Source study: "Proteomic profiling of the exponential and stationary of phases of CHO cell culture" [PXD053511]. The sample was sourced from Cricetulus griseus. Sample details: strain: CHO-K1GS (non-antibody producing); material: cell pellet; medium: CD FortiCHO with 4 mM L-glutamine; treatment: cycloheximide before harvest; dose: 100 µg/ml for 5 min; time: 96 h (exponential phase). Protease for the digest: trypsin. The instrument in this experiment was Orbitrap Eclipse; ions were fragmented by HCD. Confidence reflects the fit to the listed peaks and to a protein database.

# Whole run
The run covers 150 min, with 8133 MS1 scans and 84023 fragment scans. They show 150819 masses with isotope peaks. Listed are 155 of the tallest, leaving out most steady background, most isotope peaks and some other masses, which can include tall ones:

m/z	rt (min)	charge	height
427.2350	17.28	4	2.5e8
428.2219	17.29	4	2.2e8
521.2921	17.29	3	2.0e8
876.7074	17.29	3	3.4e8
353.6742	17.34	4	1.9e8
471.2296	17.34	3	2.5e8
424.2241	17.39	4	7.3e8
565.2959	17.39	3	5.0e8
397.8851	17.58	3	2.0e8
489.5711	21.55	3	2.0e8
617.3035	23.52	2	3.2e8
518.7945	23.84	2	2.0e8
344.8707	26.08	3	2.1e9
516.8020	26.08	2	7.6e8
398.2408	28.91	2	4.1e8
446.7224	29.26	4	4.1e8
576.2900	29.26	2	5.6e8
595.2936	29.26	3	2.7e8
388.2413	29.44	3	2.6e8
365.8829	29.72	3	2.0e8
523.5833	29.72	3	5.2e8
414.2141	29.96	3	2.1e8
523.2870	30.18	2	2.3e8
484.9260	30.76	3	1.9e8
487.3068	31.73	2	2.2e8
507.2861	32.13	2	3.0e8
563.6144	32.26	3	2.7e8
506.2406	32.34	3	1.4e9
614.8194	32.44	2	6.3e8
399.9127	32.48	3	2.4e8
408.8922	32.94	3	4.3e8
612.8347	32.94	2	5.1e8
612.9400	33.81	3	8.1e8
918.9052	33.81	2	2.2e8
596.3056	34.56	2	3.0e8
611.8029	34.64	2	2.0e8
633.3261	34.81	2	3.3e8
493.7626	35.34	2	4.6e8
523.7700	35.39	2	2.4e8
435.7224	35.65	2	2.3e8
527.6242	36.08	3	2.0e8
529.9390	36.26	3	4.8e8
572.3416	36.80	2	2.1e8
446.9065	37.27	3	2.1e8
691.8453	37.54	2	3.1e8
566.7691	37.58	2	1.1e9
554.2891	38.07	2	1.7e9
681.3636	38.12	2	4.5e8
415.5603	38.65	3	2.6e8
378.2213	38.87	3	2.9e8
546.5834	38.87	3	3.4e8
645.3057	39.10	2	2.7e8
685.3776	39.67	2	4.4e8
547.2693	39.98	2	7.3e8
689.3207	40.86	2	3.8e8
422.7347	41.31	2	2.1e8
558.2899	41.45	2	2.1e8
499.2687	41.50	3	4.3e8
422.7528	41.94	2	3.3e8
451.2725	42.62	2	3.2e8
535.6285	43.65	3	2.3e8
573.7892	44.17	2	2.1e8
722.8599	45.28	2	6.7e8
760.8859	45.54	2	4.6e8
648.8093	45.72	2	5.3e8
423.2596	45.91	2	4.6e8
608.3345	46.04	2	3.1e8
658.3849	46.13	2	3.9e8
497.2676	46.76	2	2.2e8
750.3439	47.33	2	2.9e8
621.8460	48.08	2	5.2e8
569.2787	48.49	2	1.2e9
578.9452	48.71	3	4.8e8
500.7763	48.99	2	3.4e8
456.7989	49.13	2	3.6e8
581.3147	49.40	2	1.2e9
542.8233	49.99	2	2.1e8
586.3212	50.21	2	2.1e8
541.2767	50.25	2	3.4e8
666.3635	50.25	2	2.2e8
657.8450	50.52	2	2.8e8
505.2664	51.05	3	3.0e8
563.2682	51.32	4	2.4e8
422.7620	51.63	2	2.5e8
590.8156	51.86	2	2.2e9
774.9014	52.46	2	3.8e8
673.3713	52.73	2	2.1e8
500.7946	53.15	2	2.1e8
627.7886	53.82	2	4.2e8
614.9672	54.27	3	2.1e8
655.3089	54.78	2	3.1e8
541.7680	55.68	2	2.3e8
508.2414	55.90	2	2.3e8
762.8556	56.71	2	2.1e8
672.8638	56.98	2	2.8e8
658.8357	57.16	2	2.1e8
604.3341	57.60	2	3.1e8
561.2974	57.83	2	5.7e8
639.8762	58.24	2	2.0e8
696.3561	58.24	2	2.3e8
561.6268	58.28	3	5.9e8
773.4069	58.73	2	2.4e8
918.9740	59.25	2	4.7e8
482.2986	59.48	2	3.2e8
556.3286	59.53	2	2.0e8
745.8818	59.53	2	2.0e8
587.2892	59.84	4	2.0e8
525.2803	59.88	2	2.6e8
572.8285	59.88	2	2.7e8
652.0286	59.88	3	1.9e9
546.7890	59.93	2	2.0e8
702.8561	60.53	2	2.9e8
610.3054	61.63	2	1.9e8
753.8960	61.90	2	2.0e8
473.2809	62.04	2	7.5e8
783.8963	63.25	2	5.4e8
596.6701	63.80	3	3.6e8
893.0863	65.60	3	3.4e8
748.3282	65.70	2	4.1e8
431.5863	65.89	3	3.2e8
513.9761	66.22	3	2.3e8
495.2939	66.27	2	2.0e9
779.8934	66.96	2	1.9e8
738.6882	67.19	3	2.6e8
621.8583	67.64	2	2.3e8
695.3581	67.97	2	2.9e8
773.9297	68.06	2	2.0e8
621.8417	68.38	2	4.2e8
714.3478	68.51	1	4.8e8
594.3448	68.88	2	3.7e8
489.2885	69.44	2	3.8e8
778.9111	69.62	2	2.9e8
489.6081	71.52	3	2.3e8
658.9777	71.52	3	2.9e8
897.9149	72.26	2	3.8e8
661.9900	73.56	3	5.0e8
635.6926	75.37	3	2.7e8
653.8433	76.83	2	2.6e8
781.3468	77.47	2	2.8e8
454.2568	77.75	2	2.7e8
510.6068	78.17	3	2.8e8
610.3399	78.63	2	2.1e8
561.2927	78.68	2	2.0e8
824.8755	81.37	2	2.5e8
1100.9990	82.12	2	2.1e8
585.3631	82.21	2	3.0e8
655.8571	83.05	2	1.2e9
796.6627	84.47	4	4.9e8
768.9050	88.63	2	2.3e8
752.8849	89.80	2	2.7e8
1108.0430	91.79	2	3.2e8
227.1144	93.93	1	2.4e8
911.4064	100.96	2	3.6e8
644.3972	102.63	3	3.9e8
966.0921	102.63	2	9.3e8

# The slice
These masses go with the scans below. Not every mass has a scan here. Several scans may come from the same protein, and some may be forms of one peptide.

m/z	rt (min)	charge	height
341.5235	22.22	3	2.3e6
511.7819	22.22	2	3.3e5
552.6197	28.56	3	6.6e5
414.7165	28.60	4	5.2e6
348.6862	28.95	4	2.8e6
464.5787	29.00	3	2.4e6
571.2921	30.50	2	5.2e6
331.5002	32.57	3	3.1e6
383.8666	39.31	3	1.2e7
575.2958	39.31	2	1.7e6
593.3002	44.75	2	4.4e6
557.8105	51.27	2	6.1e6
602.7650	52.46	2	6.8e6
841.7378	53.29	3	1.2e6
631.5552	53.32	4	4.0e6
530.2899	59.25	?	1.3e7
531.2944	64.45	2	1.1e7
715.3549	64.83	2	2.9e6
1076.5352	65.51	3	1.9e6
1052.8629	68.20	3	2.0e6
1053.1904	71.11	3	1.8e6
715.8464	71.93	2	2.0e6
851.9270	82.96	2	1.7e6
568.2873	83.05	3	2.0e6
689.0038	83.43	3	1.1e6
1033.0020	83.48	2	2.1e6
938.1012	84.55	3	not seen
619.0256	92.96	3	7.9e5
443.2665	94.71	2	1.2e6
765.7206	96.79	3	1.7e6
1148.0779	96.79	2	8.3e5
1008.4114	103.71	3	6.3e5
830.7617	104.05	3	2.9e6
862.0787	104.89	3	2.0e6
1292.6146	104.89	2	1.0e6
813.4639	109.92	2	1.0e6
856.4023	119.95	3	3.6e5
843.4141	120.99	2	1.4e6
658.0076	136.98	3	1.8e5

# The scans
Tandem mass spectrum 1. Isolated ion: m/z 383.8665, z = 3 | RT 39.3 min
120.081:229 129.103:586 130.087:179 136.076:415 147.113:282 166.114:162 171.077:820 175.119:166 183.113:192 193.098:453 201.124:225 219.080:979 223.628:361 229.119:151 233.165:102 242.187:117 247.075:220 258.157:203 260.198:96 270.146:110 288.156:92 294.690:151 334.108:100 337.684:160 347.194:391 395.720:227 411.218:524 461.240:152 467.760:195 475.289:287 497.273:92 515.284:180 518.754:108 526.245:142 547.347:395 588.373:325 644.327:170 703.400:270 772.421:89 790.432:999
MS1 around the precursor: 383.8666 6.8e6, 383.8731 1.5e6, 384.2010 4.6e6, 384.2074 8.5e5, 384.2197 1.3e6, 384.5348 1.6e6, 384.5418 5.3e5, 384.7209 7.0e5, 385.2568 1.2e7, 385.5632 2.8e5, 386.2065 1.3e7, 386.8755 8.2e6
Labelled peaks:
y1: 147.113
y3: 347.194
y4: 475.289
y5: 588.373
y5++: 294.690
y6: 703.400
y7: 790.432
y7++: 395.720
y8++: 461.240
y9++: 518.754
b2: 229.119
y1-H2O: 129.103
y1-NH3: 130.087
y7-H2O: 772.421
a2: 201.124
internal DMS: 334.108
Assignment: LDMSDLKAEK (very high, 99%)

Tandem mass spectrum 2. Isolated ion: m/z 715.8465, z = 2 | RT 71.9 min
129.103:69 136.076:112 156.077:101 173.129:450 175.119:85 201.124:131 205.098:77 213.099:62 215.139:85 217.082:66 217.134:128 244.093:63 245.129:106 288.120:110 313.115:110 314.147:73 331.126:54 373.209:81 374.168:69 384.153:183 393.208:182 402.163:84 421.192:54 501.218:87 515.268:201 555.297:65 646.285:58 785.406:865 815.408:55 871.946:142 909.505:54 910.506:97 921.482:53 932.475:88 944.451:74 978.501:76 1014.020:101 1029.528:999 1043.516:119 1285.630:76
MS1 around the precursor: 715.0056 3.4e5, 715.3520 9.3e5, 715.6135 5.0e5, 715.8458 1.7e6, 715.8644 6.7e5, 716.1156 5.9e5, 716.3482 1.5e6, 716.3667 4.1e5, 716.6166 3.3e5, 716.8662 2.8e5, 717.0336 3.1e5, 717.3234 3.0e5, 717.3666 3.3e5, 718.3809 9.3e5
Labelled peaks:
y1: 175.119
y6: 785.406
y6++: 393.208
y7: 932.475
y8: 1029.528
y8++: 515.268
b4: 331.126
b5: 402.163
b7: 646.285
b4-H2O: 313.115
b5-H2O: 384.153
a5: 374.168
internal PF-CO: 217.134
internal N(+0.98)GA: 244.093
internal PF: 245.129
Assignment: ASN(+0.98)GAPFPWNNVR (high, 85%)

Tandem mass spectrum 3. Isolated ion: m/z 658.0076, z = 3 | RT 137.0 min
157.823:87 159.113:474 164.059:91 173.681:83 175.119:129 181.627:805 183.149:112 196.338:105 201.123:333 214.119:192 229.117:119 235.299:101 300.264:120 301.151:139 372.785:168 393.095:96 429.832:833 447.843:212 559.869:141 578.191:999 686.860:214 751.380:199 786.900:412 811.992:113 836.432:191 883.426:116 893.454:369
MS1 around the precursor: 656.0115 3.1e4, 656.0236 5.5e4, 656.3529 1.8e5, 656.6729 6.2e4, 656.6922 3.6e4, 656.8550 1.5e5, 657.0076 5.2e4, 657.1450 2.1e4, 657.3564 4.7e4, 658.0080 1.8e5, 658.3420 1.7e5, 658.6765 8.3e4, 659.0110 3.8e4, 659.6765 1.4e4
Labelled peaks:
y12++: 686.860
y13++: 751.380
y14++: 786.900
y15++: 836.432
y16++: 893.454
b3: 301.151
a2: 159.113
Assignment: SVNVAEGLIEDHFDVTVK (high, 90%)

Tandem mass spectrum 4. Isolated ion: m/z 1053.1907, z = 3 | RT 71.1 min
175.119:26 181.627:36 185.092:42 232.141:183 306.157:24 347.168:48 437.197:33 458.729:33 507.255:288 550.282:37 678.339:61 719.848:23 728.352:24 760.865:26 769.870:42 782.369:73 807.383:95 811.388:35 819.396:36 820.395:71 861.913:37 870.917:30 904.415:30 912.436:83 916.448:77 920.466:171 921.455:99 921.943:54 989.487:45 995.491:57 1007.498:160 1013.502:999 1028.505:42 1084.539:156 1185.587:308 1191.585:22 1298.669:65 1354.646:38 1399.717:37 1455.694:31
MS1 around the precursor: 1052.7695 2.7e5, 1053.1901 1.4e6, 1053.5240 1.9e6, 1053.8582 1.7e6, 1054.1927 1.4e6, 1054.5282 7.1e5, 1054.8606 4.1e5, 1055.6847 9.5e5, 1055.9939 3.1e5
Labelled peaks:
y1: 175.119
y2: 232.141
y3: 347.168
y8: 819.396
y9: 916.448
y9++: 458.729
y10: 1013.502
y10++: 507.255
y11: 1084.539
y12: 1185.587
y13: 1298.669
y14: 1399.717
b3: 306.157
b4: 437.197
b5: 550.282
b6: 678.339
b7: 807.383
b8: 920.466
b9: 1007.498
b11: 1191.585
b12: 1354.646
b13: 1455.694
b13++: 728.352
y10-H2O: 995.491
b9-H2O: 989.487
b14-H2O++: 769.870
b15-H2O++: 820.395
b16-H2O++: 870.917
b19-H2O++: 1028.505
internal SP: 185.092
Assignment: PAHMLQEISPSYTTTTTITAPPSGSLQN(+0.98)GR (very high, 99%)

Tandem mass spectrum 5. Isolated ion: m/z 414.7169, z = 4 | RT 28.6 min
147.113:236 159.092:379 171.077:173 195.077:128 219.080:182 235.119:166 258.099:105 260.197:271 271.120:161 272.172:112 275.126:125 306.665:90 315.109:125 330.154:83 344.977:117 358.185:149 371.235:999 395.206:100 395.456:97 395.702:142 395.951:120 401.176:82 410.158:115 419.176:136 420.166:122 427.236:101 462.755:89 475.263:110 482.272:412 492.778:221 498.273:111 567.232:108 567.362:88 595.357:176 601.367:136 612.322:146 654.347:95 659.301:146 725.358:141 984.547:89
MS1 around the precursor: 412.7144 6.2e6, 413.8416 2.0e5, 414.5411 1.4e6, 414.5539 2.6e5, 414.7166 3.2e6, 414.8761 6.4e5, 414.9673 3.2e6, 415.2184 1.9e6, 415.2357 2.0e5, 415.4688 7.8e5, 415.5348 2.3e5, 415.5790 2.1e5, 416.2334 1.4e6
Labelled peaks:
y1: 147.113
y2: 260.197
y6++: 371.235
y9: 984.547
y9++: 492.778
y11++: 654.347
b2-NH3: 195.077
internal VRPE: 482.272
imm(W): 159.092
Assignment: NPHHWGADVRPELK (high, 90%)

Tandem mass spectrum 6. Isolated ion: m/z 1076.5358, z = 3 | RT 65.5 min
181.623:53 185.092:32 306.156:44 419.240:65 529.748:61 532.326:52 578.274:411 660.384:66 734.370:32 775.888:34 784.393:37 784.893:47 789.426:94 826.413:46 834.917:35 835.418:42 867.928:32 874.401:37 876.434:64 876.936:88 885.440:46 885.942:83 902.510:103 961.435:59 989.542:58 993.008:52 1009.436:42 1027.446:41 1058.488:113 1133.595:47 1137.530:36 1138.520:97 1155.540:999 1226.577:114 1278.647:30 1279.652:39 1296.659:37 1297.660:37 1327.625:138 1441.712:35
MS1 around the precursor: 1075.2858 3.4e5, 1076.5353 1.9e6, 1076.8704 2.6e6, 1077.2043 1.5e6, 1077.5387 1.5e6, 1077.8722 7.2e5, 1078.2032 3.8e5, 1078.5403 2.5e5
Labelled peaks:
y9: 874.401
y10: 961.435
y11: 1058.488
y11++: 529.748
y12: 1155.540
y12++: 578.274
y13: 1226.577
y14: 1327.625
b3: 306.156
b4: 419.240
b5: 532.326
b6: 660.384
b7: 789.426
b8: 902.510
b9: 989.542
b11: 1133.595
b12: 1296.659
y12-H2O: 1137.530
y12-NH3: 1138.520
b12-H2O: 1278.647
b15-H2O++: 784.393
b16-H2O++: 834.917
b17-H2O++: 885.440
internal PS: 185.092
b15-H2O++ 13C: 784.893
b16-H2O++ 13C: 835.418
b17-H2O++ 13C: 885.942
b12-H2O 13C: 1279.652
b12 13C: 1297.660
Assignment: PAHILQEISGSYSTTTTITAPPSGGQQNGGEK (high, 90%)

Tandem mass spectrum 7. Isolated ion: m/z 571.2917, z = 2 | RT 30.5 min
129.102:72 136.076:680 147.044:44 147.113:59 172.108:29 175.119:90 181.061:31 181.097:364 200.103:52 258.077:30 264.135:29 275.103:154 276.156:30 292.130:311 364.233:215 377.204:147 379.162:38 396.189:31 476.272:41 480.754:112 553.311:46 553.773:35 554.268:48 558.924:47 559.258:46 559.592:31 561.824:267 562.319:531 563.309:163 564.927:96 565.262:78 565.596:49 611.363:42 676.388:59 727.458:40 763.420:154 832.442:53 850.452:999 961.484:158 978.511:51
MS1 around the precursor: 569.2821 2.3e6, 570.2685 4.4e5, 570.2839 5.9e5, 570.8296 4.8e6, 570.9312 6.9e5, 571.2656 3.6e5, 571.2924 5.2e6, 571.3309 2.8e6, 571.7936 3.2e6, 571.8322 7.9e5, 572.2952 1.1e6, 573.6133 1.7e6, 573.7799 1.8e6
Labelled peaks:
y1: 147.113
y2: 276.156
y3: 377.204
y4: 476.272
y5: 563.309
y6: 676.388
y7: 763.420
y8: 850.452
y9: 978.511
b2: 292.130
b3: 379.162
y1-H2O: 129.102
y8-H2O: 832.442
y9-NH3: 961.484
y9-H2O++: 480.754
b2-NH3: 275.103
a2: 264.135
imm(Y): 136.076
Assignment: YQSSLSVTEK (very high, 99%)

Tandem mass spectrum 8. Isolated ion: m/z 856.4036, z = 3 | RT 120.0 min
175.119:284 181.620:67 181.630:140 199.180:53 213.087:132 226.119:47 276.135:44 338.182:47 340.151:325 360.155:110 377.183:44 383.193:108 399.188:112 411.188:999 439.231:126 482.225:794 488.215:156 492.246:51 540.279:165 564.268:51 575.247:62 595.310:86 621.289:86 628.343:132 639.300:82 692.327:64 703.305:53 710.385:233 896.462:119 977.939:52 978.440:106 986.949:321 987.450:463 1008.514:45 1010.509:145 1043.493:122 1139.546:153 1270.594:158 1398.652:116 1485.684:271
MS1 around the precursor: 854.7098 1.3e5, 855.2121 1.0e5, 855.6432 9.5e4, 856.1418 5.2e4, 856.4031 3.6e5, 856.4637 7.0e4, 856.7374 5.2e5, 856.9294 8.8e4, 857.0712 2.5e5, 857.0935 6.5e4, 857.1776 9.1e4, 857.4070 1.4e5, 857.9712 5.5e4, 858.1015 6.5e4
Labelled peaks:
y1: 175.119
y2: 338.182
y3: 439.231
y4: 540.279
y6: 710.385
y7: 896.462
y8: 1010.509
y9: 1139.546
y10: 1270.594
y12: 1398.652
y13: 1485.684
y17++: 986.949
y18++: 1043.493
b3: 340.151
b4: 411.188
b5: 482.225
b6: 595.310
y17-H2O++: 977.939
y17-NH3++: 978.440
a4: 383.193
internal PD: 213.087
internal FQ: 276.135
internal PDF: 360.155
internal PDFQ: 488.215
internal PDFQS: 575.247
y17++ 13C: 987.450
Assignment: (-17.03)-QDLAAIPDFQSGAMENWGLTTYR (very high, 99%)

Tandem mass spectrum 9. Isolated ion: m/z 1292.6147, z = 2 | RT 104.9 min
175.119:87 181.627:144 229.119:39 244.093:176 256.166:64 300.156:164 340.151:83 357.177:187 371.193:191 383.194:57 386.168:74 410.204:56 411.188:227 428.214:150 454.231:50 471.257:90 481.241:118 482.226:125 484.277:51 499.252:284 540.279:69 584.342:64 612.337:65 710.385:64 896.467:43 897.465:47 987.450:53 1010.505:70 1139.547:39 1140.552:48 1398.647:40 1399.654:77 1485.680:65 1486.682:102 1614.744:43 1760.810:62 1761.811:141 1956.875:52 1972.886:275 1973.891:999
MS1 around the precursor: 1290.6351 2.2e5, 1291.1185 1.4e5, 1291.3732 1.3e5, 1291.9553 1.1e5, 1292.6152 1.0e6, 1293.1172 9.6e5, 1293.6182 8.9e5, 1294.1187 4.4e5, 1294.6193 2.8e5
Compared with scan 8, this peptide measures about 17.03 Da heavier. Shared peaks include scan 8's y1, y4, y6, y7, y8, y9, y12 and y13. Shifted by that mass: scan 8's b3 to 357.177, b4 to 428.214, b5 to 499.252, b6 to 612.337.
Labelled peaks:
y1: 175.119
y4: 540.279
y6: 710.385
y7: 896.467
y8: 1010.505
y9: 1139.547
y12: 1398.647
y13: 1485.680
y15: 1760.810
y17: 1972.886
b2: 244.093
b3: 357.177
b4: 428.214
b5: 499.252
b6: 612.337
b3-NH3: 340.151
b4-H2O: 410.204
b4-NH3: 411.188
b5-H2O: 481.241
b5-NH3: 482.226
a5: 471.257
a6: 584.342
internal DL: 229.119
internal LAA: 256.166
internal DLA: 300.156
internal DLAA: 371.193
y7 13C: 897.465
y9 13C: 1140.552
y13 13C: 1486.682
Assignment: QDLAAIPDFQSGAMENWGLTTYR (very high, 99%)

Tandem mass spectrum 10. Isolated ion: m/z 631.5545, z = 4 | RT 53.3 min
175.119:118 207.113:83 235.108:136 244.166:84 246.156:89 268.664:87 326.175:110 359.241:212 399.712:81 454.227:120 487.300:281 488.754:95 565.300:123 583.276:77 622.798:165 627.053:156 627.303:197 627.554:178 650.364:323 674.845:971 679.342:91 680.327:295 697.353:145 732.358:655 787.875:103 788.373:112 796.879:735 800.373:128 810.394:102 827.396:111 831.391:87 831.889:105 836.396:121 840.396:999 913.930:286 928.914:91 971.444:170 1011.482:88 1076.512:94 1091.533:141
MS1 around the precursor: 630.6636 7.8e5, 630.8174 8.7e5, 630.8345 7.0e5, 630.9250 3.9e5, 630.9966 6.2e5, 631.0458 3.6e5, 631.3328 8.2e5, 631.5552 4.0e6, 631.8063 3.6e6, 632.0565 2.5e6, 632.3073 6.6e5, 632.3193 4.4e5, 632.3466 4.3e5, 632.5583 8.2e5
Labelled peaks:
y1: 175.119
y2: 246.156
y3: 359.241
y4: 487.300
y5: 650.364
y6: 810.394
y7++: 454.227
y9: 1091.533
y11++: 674.845
y12++: 732.358
y13++: 796.879
y14++: 840.396
y15++: 913.930
y16++: 971.444
y18++: 1076.512
b6: 697.353
y13-H2O++: 787.875
y13-NH3++: 788.373
y14-H2O++: 831.391
y14-NH3++: 831.889
b5-NH3: 565.300
b6-H2O: 679.342
b6-NH3: 680.327
b7-NH3: 827.396
b14-NH3++: 800.373
b16-NH3++: 928.914
precursor-H2O++++: 627.053
precursor-NH3++++: 627.303
internal FS-CO: 207.113
internal FS: 235.108
internal PID: 326.175
precursor-NH3++++ 13C: 627.554
Assignment: QDKPIDFSEDTRPSPC(+57.02)YQLAR (very high, 99%)

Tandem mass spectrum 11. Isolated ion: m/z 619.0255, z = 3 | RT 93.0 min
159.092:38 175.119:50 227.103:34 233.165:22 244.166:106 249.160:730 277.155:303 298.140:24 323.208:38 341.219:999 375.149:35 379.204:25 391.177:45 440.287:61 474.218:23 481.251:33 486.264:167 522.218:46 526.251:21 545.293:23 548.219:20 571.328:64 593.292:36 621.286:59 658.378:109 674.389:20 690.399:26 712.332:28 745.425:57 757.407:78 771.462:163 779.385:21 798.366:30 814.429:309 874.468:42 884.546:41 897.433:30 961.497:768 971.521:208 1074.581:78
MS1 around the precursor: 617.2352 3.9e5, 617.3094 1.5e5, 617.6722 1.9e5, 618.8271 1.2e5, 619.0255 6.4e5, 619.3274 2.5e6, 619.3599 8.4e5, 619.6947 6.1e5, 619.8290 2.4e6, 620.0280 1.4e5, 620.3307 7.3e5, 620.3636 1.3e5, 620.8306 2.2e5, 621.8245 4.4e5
Labelled peaks:
y5: 674.389
y6: 745.425
y7: 874.468
y8: 971.521
y8++: 486.264
b5: 545.293
b6: 658.378
b7: 771.462
b8: 884.546
imm(W): 159.092
Assignment: TKTDVLILPEAVEWIK (high, 90%)
Likely also present: YLFGWMVPPK/2 at m/z 619.33, with y2 244.166, b2 277.155, y3 341.219, y4 440.287, y5 571.328, y6 757.407, b6 798.366, y7 814.429, b7 897.433, y8 961.497, y9 1074.581

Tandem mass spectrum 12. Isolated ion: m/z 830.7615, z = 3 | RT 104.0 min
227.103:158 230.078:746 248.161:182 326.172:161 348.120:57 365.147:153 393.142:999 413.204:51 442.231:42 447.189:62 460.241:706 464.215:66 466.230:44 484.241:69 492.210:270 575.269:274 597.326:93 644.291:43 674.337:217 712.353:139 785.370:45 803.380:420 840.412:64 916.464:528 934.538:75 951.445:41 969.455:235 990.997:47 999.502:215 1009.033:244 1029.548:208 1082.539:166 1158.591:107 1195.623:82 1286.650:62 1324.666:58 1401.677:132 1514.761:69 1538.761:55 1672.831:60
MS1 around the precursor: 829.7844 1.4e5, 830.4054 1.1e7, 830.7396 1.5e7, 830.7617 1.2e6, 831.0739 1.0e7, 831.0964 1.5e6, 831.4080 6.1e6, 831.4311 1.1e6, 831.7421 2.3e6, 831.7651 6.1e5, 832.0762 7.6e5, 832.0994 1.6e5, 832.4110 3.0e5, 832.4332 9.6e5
Labelled peaks:
y8: 934.538
y17++: 1009.033
b21++: 1158.591
Assignment: GSESLPETGYLWHVPLTFITSR (low, 60%)
Likely also present: DNYVPEVSALDQEIIEVDPDTK/3 at m/z 830.41, with b2 230.078, y2 248.161, b3 393.142, y4 460.241, b4 492.210, y5 575.269, y6 674.337, y7 803.380, y8 916.464, y9 1029.548, y11 1286.650, y12 1401.677, y13 1514.761, y15 1672.831

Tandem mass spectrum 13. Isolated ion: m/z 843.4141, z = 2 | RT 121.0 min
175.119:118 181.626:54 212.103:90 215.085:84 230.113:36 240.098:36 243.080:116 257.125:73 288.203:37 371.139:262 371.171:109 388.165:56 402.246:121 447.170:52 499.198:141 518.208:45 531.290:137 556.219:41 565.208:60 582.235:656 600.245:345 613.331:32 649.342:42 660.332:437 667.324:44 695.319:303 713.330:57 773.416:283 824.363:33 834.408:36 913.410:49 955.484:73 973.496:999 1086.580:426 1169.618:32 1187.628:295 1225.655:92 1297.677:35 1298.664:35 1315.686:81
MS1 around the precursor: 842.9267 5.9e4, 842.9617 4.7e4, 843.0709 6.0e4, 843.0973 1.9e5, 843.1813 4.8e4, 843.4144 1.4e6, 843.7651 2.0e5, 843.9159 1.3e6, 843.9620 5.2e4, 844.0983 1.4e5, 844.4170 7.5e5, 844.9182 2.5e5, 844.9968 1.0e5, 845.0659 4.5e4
Labelled peaks:
y1: 175.119
y2: 288.203
y3: 402.246
y4: 531.290
y5: 660.332
y6: 773.416
y8: 973.496
y9: 1086.580
y10: 1187.628
y11: 1315.686
b2: 243.080
b3: 371.139
b4: 499.198
b5: 600.245
b6: 713.330
b8: 913.410
y8-H2O: 955.484
y10-H2O: 1169.618
y11-H2O: 1297.677
y11-NH3: 1298.664
y11-H2O++: 649.342
b5-H2O: 582.235
b6-H2O: 695.319
b7-H2O: 824.363
a2: 215.085
precursor-H2O++: 834.408
internal QT-H2O: 212.103
internal QT: 230.113
internal QQ: 257.125
Assignment: C(+39.99)VQQTIEAIEENIR (moderate, 75%)

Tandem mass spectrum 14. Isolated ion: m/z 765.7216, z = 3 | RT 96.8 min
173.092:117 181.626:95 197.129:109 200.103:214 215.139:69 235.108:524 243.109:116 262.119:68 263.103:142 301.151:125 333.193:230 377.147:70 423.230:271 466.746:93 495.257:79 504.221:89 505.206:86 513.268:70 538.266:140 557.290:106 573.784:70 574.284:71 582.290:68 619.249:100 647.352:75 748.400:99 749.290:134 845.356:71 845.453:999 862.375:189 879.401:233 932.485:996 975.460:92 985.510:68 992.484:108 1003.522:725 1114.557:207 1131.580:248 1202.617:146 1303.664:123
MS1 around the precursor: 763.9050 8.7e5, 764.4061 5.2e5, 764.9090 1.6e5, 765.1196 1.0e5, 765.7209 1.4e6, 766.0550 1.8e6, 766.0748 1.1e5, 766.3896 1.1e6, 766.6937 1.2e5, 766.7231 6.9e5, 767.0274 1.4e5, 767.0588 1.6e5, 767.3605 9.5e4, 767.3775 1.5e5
Labelled peaks:
y2: 333.193
y5: 647.352
y6: 748.400
y7: 845.453
y7++: 423.230
y8: 932.485
y8++: 466.746
y9: 1003.522
y10: 1131.580
y11: 1202.617
y12: 1303.664
b2: 263.103
b3: 377.147
b4: 505.206
b5: 619.249
b7: 879.401
b8: 992.484
y9-H2O: 985.510
y10-NH3: 1114.557
y10-H2O++: 557.290
b6-NH3: 749.290
b7-NH3: 862.375
b8-NH3: 975.460
a2: 235.108
internal TA: 173.092
internal LT-H2O: 197.129
internal AQ: 200.103
internal LT: 215.139
internal NQ: 243.109
internal FN: 262.119
internal TAQ: 301.151
internal FNQN: 504.221
internal PTNTV: 513.268
Assignment: DFNQNFILTAQASPTNTVWK (very high, 99%)

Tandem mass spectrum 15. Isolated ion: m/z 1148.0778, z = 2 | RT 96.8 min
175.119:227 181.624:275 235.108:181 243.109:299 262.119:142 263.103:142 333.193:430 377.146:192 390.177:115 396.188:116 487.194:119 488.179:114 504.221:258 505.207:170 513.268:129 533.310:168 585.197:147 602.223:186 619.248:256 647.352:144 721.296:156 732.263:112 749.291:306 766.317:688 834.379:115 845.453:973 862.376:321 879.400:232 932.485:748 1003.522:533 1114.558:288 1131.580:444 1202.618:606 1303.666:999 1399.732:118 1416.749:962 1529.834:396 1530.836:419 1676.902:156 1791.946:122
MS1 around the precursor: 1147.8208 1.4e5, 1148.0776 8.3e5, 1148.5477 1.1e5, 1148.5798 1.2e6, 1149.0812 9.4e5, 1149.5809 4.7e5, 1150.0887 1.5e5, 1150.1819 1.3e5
The same neutral mass as scan 14, at another charge and at about the same time. The peaks in common include scan 14's y2, y5, y7, y8, y9, y10, y11 and y12.
Labelled peaks:
y2: 333.193
y4: 533.310
y5: 647.352
y7: 845.453
y8: 932.485
y9: 1003.522
y10: 1131.580
y11: 1202.618
y12: 1303.666
y13: 1416.749
y14: 1529.834
y15: 1676.902
b2: 263.103
b3: 377.146
b4: 505.207
b5: 619.248
b6: 766.317
b7: 879.400
y10-NH3: 1114.558
y13-NH3: 1399.732
b4-H2O: 487.194
b4-NH3: 488.179
b5-NH3: 602.223
b6-NH3: 749.291
b7-NH3: 862.376
a2: 235.108
internal NQ: 243.109
internal FN: 262.119
internal FNQ: 390.177
internal FNQN: 504.221
internal PTNTV: 513.268
y14 13C: 1530.836
Assignment: DFNQNFILTAQASPTNTVWK (very high, 99%)

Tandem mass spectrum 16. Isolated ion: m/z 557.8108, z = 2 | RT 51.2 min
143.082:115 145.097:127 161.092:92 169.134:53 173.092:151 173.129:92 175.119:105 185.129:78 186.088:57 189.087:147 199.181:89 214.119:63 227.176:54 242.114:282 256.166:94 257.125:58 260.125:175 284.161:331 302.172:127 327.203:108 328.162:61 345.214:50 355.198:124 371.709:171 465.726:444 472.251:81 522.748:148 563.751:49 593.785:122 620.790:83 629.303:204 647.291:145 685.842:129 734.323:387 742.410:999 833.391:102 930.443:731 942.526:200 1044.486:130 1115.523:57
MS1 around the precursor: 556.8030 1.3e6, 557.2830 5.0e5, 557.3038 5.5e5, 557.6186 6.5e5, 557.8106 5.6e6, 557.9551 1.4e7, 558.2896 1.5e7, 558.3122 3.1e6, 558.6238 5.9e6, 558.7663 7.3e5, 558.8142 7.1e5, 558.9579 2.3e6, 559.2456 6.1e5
Labelled peaks:
y1: 175.119
y6: 742.410
y6++: 371.709
y8: 942.526
b2: 173.092
b3: 260.125
b3-H2O: 242.114
b4-H2O: 355.198
a2: 145.097
Assignment: TASIPLEEVR (high, 90%)
Likely also present: TSILAAANPVSGHYDR/3 at m/z 557.96, with b2 189.087, b3 302.172, y5 647.291, y6 734.323, y7 833.391, y8 930.443, y9 1044.486, y10 1115.523

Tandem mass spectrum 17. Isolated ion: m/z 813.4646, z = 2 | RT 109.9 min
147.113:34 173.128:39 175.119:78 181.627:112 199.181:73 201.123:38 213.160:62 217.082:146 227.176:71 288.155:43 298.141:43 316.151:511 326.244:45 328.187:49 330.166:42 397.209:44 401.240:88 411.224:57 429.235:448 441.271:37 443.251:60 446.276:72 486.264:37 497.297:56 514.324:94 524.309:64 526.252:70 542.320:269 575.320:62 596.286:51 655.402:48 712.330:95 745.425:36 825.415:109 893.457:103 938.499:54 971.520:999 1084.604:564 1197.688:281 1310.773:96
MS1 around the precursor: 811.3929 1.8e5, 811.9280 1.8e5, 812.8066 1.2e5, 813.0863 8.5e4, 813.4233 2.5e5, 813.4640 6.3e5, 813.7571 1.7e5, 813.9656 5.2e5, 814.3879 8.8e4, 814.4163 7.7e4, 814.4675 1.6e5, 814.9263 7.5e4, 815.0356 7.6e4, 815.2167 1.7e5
Against scan 11, this peptide measures about 229.14 Da lighter. Recurring here: that scan's y6, y8 and y8++. Shifted by that mass: scan 11's b5 to 316.151 (b3 here), b6 to 429.235 (b4 here), b7 to 542.320 (b5 here), b8 to 655.402 (b6 here).
Labelled peaks:
y1: 147.113
y3: 446.276
y4: 575.320
y6: 745.425
y8: 971.520
y8++: 486.264
y9: 1084.604
y10: 1197.688
y11: 1310.773
b2: 217.082
b3: 316.151
b4: 429.235
b5: 542.320
b6: 655.402
b3-H2O: 298.141
b4-H2O: 411.224
b5-H2O: 524.309
a3: 288.155
a4: 401.240
a5: 514.324
internal LI-CO: 199.181
internal VL: 213.160
internal LI: 227.176
internal VLI: 326.244
internal DVL: 328.187
internal PEAV: 397.209
internal DVLI: 441.271
internal PEAVE: 526.252
internal PEAVEW: 712.330
Assignment: TDVLILPEAVEWIK (very high, 99%)

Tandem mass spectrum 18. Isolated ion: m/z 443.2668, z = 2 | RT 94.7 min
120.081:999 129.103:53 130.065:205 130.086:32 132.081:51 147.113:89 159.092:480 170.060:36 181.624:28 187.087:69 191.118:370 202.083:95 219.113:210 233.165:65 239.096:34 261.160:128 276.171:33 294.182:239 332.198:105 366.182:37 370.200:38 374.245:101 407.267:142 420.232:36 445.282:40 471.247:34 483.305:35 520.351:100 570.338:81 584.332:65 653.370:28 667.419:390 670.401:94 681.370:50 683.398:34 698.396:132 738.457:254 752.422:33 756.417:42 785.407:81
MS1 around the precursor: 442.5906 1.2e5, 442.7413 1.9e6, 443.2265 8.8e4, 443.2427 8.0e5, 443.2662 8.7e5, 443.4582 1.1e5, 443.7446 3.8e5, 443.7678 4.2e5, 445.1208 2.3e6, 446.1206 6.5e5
Labelled peaks:
y1: 147.113
y2: 294.182
y3: 407.267
y4: 520.351
y5: 667.419
y6: 738.457
b2: 219.113
b3: 366.182
y1-H2O: 129.103
y1-NH3: 130.086
y2-H2O: 276.171
a2: 191.118
internal FL-CO: 233.165
internal FL: 261.160
internal AFL: 332.198
internal FLL: 374.245
internal AFLL: 445.282
imm(F): 120.081
Assignment: FAFLLFK (very high, 99%)

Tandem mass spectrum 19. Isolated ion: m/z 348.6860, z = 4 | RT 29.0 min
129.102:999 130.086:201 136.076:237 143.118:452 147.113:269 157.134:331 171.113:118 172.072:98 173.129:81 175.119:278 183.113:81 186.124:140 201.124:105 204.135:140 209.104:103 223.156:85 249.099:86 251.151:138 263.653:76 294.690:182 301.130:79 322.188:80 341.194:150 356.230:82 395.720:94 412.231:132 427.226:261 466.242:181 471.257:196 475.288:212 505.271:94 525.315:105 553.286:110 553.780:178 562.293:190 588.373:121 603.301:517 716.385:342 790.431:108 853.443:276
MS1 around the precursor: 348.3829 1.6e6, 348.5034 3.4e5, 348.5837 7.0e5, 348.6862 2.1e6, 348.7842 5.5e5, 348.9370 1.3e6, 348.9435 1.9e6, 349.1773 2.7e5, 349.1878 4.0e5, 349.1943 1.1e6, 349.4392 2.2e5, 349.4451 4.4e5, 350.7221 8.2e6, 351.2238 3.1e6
Against scan 1, this peptide measures about 242.14 Da heavier. Shared peaks include scan 1's y1, y4, y5, y5++, y7 and y7++. Shifted by that mass: scan 1's b2 to 471.257 (b5 here).
Labelled peaks:
y1: 147.113
y4: 475.288
y5: 588.373
y5++: 294.690
y7: 790.431
y7++: 395.720
b4: 356.230
b5: 471.257
y1-H2O: 129.102
y1-NH3: 130.086
Assignment: GGKLDMSDLKAEK (very high, 99%)

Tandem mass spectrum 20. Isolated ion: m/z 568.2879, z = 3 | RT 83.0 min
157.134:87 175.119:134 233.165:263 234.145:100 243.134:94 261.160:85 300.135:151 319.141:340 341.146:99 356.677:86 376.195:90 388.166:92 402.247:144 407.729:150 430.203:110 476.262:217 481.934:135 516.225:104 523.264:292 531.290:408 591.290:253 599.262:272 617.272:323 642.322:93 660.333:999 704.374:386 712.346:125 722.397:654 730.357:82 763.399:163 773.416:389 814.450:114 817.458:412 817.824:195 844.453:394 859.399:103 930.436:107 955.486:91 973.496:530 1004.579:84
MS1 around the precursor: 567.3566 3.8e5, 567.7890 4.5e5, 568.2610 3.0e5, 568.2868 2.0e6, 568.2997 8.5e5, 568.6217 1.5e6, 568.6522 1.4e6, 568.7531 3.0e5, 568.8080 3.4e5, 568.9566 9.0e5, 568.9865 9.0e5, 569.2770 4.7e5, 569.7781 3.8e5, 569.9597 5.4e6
Labelled peaks:
y1: 175.119
y3: 402.247
y4: 531.290
y5: 660.333
y6: 773.416
y7: 844.453
y8: 973.496
b3: 388.166
b4: 516.225
b5: 617.272
b6: 730.357
b7: 859.399
b8: 930.436
y5-H2O: 642.322
y8-H2O: 955.486
y13-NH3++: 763.399
b5-H2O: 599.262
b6-H2O: 712.346
internal IE: 243.134
Assignment: C(+57.02)VQQTIEAIEENIR (very high, 99%)

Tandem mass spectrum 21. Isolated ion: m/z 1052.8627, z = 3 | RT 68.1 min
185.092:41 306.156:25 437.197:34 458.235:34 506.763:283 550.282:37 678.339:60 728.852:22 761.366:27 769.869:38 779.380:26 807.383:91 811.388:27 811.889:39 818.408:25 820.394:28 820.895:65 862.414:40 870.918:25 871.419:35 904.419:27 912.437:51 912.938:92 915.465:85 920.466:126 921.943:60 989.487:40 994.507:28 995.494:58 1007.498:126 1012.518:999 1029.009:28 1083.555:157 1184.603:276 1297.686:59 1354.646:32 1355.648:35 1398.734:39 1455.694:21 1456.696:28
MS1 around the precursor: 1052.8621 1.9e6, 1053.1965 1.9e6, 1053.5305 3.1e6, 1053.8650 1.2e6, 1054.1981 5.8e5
Relative to scan 4, the neutral mass is about 0.98 Da lighter. Recurring here: scan 4's b4, b5, b6, b7, b8, b9, b12 and b13. Moved by the same mass, divided by the ion's charge: that scan's y8 to 818.408, y9 to 915.465, y9++ to 458.235, y10 to 1012.518, y10++ to 506.763.
Labelled peaks:
y8: 818.408
y9: 915.465
y9++: 458.235
y10: 1012.518
y10++: 506.763
y11: 1083.555
y12: 1184.603
y13: 1297.686
y14: 1398.734
b3: 306.156
b4: 437.197
b5: 550.282
b6: 678.339
b7: 807.383
b8: 920.466
b9: 1007.498
b12: 1354.646
b13: 1455.694
y10-H2O: 994.507
y10-NH3: 995.494
b9-H2O: 989.487
b14-H2O++: 769.869
b15-H2O++: 820.394
b16-H2O++: 870.918
b19-NH3++: 1029.009
internal SP: 185.092
b16-H2O++ 13C: 871.419
b12 13C: 1355.648
b13 13C: 1456.696
Assignment: PAHMLQEISPSYTTTTTITAPPSGSLQNGR (very high, 99%)

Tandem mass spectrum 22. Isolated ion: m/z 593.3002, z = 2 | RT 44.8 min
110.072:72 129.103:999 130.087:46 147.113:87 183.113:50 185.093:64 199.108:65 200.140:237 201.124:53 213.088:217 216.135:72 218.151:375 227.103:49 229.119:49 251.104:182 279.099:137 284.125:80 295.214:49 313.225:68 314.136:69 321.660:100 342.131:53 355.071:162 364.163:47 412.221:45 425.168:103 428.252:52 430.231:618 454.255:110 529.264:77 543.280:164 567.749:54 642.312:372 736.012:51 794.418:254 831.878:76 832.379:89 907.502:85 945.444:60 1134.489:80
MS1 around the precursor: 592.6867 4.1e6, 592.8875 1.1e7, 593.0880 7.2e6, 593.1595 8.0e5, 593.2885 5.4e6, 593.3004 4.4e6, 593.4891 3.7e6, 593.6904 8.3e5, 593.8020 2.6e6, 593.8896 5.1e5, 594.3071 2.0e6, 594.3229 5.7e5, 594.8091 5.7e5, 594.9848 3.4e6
Labelled peaks:
y7: 794.418
y8: 907.502
y8++: 454.255
b2: 279.099
a2: 251.104
Assignment: DYLGADTFKR (low, 60%)

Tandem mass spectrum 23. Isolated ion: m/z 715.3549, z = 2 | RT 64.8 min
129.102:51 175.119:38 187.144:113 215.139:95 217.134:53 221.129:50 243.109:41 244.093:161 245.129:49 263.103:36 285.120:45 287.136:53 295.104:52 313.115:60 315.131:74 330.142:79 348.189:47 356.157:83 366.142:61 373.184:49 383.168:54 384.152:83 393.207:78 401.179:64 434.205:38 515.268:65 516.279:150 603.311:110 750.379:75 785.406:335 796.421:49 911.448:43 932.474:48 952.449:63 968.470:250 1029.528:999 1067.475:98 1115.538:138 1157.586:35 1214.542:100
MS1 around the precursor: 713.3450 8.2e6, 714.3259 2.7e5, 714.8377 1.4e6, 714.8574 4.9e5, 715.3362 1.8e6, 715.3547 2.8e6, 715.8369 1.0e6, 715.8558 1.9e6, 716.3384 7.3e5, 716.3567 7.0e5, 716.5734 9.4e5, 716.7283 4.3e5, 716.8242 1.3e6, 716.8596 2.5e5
Relative to scan 2, this peptide measures about 0.98 Da lighter. Shared peaks include that scan's y1, y6, y6++, y7, y8 and y8++. Shifted by that mass: scan 2's b4 to 330.142, b5 to 401.179.
Labelled peaks:
y1: 175.119
y6: 785.406
y6++: 393.207
y7: 932.474
y8: 1029.528
y8++: 515.268
y10: 1157.586
b4: 330.142
b5: 401.179
b4-NH3: 313.115
b5-H2O: 383.168
b5-NH3: 384.152
a5: 373.184
internal PF-CO: 217.134
internal NGA: 243.109
internal PF: 245.129
Assignment: ASNGAPFPWNNVR (very high, 99%)

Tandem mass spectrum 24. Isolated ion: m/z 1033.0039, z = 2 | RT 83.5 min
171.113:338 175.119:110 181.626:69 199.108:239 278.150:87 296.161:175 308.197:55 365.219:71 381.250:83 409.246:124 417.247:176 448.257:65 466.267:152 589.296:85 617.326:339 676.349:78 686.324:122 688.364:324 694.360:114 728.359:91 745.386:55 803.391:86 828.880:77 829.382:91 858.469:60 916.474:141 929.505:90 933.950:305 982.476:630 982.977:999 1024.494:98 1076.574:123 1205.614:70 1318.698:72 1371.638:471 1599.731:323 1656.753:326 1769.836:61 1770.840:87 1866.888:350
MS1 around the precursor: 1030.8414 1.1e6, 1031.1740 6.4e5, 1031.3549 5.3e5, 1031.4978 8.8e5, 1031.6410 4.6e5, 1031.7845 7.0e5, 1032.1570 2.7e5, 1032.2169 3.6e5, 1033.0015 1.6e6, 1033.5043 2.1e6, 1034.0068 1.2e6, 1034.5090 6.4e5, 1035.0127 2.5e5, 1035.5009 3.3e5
Labelled peaks:
y1: 175.119
y3: 417.247
y5: 589.296
y6: 688.364
y7: 803.391
y8: 916.474
y12: 1371.638
y12++: 686.324
y14: 1599.731
y15: 1656.753
y15++: 828.880
y16: 1769.836
y17: 1866.888
y17++: 933.950
y18++: 982.476
b2: 199.108
b3: 296.161
b4: 409.246
b5: 466.267
b7: 694.360
b3-H2O: 278.150
b5-H2O: 448.257
b7-H2O: 676.349
a2: 171.113
a4: 381.250
precursor-NH3++: 1024.494
internal PPL: 308.197
internal PPLG: 365.219
y15++ 13C: 829.382
y18++ 13C: 982.977
y16 13C: 1770.840
Assignment: TPPLGPMPNEDIDVGDLER (very high, 99%)
Likely also present: VTTMDAELEFAIQPNTTGK/2 at m/z 1033.51, with y6 617.326, y7 745.386, y8 858.469, y9 929.505, y10 1076.574, y11 1205.614, y12 1318.698

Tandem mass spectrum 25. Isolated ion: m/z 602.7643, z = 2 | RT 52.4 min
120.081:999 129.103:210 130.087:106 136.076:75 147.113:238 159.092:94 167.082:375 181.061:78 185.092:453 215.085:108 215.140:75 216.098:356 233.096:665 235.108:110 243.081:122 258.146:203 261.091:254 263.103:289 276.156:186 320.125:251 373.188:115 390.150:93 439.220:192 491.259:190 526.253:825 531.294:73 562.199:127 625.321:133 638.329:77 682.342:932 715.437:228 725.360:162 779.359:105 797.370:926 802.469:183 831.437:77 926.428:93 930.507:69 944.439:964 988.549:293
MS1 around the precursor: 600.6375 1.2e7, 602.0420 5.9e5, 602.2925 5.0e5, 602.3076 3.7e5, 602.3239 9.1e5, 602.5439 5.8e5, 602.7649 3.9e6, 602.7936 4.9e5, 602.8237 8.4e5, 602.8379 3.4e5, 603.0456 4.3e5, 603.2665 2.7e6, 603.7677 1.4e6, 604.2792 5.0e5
Labelled peaks:
y1: 147.113
y2: 276.156
y3: 439.220
y4: 526.253
y5: 625.321
y6: 682.342
y7: 797.370
y8: 944.439
b2: 261.091
y1-H2O: 129.103
y1-NH3: 130.087
y2-H2O: 258.146
y7-H2O: 779.359
y8-H2O: 926.428
b2-H2O: 243.081
b3-H2O: 390.150
b5-H2O: 562.199
a2: 233.096
internal FD-CO: 235.108
internal FD: 263.103
internal FDG: 320.125
imm(F): 120.081
imm(Y): 136.076
Assignment: EMFDGVSYEK (very high, 99%)

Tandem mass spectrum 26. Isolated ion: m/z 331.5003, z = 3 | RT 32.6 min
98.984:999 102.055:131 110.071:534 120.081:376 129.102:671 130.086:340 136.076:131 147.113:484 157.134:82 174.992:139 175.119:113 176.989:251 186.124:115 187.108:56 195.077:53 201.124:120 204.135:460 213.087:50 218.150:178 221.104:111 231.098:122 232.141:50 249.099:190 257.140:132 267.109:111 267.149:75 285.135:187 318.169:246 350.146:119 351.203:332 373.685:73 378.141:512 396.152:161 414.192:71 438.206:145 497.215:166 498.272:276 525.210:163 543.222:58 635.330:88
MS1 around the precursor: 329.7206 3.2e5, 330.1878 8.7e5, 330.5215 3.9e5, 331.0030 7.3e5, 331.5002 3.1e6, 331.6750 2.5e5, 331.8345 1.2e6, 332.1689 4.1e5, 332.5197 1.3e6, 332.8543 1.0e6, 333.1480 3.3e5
Labelled peaks:
y1: 147.113
y2: 204.135
y3: 351.203
y4: 498.272
y5: 635.330
y5++: 318.169
y1-H2O: 129.102
y1-NH3: 130.086
y2-H2O: 186.124
y2-NH3: 187.108
y6-H2O++: 373.685
y7-H2O++: 438.206
a2: 201.124
internal EH-H2O: 249.099
internal HF-CO: 257.140
internal EH: 267.109
internal HF: 285.135
internal EEH-H2O: 378.141
internal EEH: 396.152
internal EEHF: 543.222
imm(E): 102.055
imm(H): 110.071
imm(F): 120.081
Assignment: VEEHFFGK (very high, 99%)

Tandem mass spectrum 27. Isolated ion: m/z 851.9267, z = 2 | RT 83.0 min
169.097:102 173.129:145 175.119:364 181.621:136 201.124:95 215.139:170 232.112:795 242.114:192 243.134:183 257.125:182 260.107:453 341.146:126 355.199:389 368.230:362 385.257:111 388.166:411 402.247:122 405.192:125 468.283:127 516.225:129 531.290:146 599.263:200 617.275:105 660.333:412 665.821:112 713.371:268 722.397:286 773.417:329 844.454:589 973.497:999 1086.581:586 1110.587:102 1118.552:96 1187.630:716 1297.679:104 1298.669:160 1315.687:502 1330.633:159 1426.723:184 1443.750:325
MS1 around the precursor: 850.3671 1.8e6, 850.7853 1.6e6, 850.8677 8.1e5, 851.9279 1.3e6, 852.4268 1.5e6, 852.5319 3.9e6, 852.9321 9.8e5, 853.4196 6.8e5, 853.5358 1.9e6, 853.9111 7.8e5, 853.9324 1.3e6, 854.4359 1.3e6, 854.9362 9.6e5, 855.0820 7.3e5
The same neutral mass as scan 20, in a different charge state and at about the same time. The peaks in common include that scan's b5, y1, y3, y4, y5, y6, y7 and y8.
Labelled peaks:
y1: 175.119
y3: 402.247
y4: 531.290
y5: 660.333
y6: 773.417
y7: 844.454
y8: 973.497
y9: 1086.581
y10: 1187.630
y11: 1315.687
y12: 1443.750
b2: 260.107
b3: 388.166
b4: 516.225
b5: 617.275
y11-H2O: 1297.679
y11-NH3: 1298.669
y12-NH3: 1426.723
y12-H2O++: 713.371
b5-H2O: 599.263
a2: 232.112
internal TI: 215.139
internal IE: 243.134
internal QQ: 257.125
Assignment: C(+57.02)VQQTIEAIEENIR (very high, 99%)

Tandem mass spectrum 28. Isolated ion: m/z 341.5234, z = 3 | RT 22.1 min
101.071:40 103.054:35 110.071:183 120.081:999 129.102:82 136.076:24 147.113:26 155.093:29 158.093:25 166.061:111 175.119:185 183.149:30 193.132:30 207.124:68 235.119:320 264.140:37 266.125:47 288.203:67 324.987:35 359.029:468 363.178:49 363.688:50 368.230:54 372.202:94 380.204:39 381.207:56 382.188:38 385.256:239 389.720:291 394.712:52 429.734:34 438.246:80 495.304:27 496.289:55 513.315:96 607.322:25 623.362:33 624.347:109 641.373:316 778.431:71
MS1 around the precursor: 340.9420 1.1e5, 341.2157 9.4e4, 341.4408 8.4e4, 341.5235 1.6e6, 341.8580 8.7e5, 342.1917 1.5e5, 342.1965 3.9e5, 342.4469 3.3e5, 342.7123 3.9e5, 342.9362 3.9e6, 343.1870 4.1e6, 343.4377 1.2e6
Labelled peaks:
y1: 175.119
y2: 288.203
y3: 385.256
y3++: 193.132
y4: 513.315
y5: 641.373
y6: 778.431
y6++: 389.720
y7++: 438.246
b3: 382.188
y1-NH3: 158.093
y3-NH3: 368.230
y4-H2O: 495.304
y4-NH3: 496.289
y5-NH3: 624.347
y6-NH3++: 381.207
y7-NH3++: 429.734
internal PH-CO: 207.124
internal PH: 235.119
internal HQ: 266.125
internal PHQ: 363.178
imm(Q): 101.071
imm(H): 110.071
imm(F): 120.081
Assignment: FPHQQPLR (very high, 99%)

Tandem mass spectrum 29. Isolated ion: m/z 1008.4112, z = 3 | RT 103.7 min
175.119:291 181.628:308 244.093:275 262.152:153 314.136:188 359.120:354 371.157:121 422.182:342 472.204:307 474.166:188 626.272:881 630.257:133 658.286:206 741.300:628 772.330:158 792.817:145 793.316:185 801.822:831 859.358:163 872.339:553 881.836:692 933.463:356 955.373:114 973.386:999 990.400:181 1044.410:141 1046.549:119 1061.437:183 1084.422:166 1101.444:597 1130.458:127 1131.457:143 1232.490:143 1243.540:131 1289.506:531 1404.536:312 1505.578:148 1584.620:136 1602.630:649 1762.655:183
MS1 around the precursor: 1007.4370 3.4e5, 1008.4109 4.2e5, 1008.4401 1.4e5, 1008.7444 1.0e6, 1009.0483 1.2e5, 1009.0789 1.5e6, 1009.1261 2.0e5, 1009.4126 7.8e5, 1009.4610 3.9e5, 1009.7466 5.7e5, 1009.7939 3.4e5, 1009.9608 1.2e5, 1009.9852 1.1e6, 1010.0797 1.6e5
Labelled peaks:
y1: 175.119
y2: 262.152
y3: 422.182
y5: 626.272
y6: 741.300
y6++: 371.157
y7: 872.339
y8: 973.386
y9: 1101.444
y10: 1232.490
y11: 1289.506
y12: 1404.536
y13: 1505.578
y14: 1602.630
y14++: 801.822
y15: 1762.655
y15++: 881.836
b2: 244.093
b3: 359.120
b4: 472.204
b5: 658.286
b6: 772.330
b7: 859.358
b8: 990.400
b9: 1061.437
y8-H2O: 955.373
y9-NH3: 1084.422
y14-H2O: 1584.620
y14-H2O++: 792.817
b9-NH3: 1044.410
b10-H2O: 1130.458
b11-H2O: 1243.540
internal PTD: 314.136
internal C(+57.02)PTD: 474.166
internal PTDGMQ: 630.257
y14-H2O++ 13C: 793.316
b10-H2O 13C: 1131.457
Assignment: NEDLWNSMASIC(+57.02)PTDGMQTMDGFC(+57.02)SR (very high, 99%)

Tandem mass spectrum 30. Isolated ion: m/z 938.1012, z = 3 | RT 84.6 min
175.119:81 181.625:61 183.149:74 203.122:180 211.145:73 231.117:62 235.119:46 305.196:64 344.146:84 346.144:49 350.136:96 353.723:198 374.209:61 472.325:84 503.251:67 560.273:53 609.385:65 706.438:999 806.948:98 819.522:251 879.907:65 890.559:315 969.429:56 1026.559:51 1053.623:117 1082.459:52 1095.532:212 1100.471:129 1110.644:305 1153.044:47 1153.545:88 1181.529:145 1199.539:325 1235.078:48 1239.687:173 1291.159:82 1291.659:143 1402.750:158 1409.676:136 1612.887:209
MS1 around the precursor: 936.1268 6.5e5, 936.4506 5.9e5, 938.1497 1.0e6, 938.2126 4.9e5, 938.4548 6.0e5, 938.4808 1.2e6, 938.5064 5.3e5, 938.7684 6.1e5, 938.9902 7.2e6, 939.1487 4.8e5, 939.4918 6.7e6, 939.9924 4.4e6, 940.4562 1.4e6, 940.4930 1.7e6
Labelled peaks:
y1: 175.119
y18++: 1095.532
y19++: 1153.044
b3: 344.146
y19++ 13C: 1153.545
Assignment: DDLYDPSYQDEEGPPPKLEYVWR via the M+1 peak (low, 60%)

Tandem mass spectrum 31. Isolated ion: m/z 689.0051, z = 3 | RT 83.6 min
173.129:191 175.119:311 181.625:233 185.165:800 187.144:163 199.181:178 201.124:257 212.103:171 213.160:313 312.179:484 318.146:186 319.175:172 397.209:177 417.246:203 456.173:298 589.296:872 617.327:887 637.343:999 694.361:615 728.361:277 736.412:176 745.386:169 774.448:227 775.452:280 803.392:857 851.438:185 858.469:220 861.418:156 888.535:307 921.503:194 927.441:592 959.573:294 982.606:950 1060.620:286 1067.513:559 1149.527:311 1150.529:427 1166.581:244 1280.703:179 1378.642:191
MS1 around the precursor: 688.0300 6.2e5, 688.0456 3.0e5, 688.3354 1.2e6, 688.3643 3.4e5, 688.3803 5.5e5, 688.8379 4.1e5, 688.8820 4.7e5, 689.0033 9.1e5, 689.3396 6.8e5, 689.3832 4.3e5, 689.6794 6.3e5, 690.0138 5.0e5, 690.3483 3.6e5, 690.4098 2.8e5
The same neutral mass as scan 24, in a different charge state and at about the same time. The peaks in common include that scan's b7, y1, y3, y5 and y7.
Labelled peaks:
y1: 175.119
y3: 417.246
y5: 589.296
y7: 803.392
b7: 694.361
b11: 1149.527
internal PNED: 456.173
b11 13C: 1150.529
Assignment: TPPLGPMPNEDIDVGDLER (high, 90%)
Likely also present: IVGELEQMVSEDVPLDHR/3 at m/z 689.35, with b2 213.160, y2 312.179, y5 637.343, y6 736.412, y7 851.438, y9 1067.513, y10 1166.581

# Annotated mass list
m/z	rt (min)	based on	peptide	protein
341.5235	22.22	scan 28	FPHQQPLR	Mrpl38
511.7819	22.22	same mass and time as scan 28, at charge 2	FPHQQPLR	Mrpl38
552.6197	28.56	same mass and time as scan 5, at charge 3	NPHHWGADVRPELK	Acyl-CoA desaturase 2 (G3HZ97)
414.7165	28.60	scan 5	NPHHWGADVRPELK	Acyl-CoA desaturase 2 (G3HZ97)
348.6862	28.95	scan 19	GGKLDMSDLKAEK	Acyl-CoA desaturase 2 (G3HZ97)
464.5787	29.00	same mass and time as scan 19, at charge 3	GGKLDMSDLKAEK	Acyl-CoA desaturase 2 (G3HZ97)
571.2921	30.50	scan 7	YQSSLSVTEK	Erap1
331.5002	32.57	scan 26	VEEHFFGK	Erap1
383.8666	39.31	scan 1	LDMSDLKAEK	Acyl-CoA desaturase 2 (G3HZ97)
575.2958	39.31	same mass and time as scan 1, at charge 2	LDMSDLKAEK	Acyl-CoA desaturase 2 (G3HZ97)
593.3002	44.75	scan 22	DYLGADTFKR (uncertain)	Erap1, if the peptide is right
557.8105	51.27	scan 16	TASIPLEEVR	Mrpl38
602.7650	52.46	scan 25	EMFDGVSYEK	Erap1
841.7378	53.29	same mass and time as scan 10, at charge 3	QDKPIDFSEDTRPSPC(+57.02)YQLAR	Mrpl38
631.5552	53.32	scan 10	QDKPIDFSEDTRPSPC(+57.02)YQLAR	Mrpl38
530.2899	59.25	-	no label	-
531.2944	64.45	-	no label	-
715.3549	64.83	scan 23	ASNGAPFPWNNVR	Erap1
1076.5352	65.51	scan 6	PAHILQEISGSYSTTTTITAPPSGGQQNGGEK	Acyl-CoA desaturase 2 (G3HZ97)
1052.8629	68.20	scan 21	PAHMLQEISPSYTTTTTITAPPSGSLQNGR	a variant or close relative of Acyl-CoA desaturase 2 (G3HZ97)
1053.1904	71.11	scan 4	PAHMLQEISPSYTTTTTITAPPSGSLQN(+0.98)GR	a variant or close relative of Acyl-CoA desaturase 2 (G3HZ97)
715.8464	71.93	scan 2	ASN(+0.98)GAPFPWNNVR	Erap1
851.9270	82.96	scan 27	C(+57.02)VQQTIEAIEENIR	Erap1
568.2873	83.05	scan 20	C(+57.02)VQQTIEAIEENIR	Erap1
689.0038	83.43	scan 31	TPPLGPMPNEDIDVGDLER	Mrpl38
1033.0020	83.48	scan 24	TPPLGPMPNEDIDVGDLER	Mrpl38
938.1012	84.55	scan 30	DDLYDPSYQDEEGPPPKLEYVWR via the M+1 peak (uncertain)	Acyl-CoA desaturase 2 (G3HZ97), if the peptide is right
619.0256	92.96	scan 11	TKTDVLILPEAVEWIK	Erap1
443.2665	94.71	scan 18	FAFLLFK	Mrpl38
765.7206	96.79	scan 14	DFNQNFILTAQASPTNTVWK	Nxt1
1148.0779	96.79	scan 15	DFNQNFILTAQASPTNTVWK	Nxt1
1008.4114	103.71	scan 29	NEDLWNSMASIC(+57.02)PTDGMQTMDGFC(+57.02)SR	Erap1
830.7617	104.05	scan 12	GSESLPETGYLWHVPLTFITSR (uncertain)	Erap1, if the peptide is right
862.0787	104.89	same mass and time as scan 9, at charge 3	QDLAAIPDFQSGAMENWGLTTYR	Erap1
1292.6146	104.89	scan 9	QDLAAIPDFQSGAMENWGLTTYR	Erap1
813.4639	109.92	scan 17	TDVLILPEAVEWIK	Erap1
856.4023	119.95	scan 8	(-17.03)-QDLAAIPDFQSGAMENWGLTTYR	Erap1
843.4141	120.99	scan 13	C(+39.99)VQQTIEAIEENIR (uncertain)	Erap1, if the peptide is right
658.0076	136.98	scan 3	SVNVAEGLIEDHFDVTVK	Erap1

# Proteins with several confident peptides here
- Scans 1, 4, 5, 6, 19 and 21: 5 peptides of Acyl-CoA desaturase 2 (LOC100750890, G3HZ97) or of its close relatives. Scan 30 may belong here too.
- Scans 2, 3, 7, 8, 9, 11, 17, 20, 23, 25, 26, 27 and 29: 10 peptides of Aminopeptidase (Erap1, G3H748). These scans cover residues 42-54, 225-242, 307-329, 397-404, 432-441, 476-501, 585-600, 790-799 and 908-921 of its 941 residues. Scans 12, 13 and 22 may belong here too.
- Scans 10, 16, 18, 24, 28 and 31: 5 peptides of Large ribosomal subunit protein mL38 (Mrpl38, A0A3L7HA03). These scans cover residues 29-47, 127-136, 268-295 and 357-364 of its 380 residues.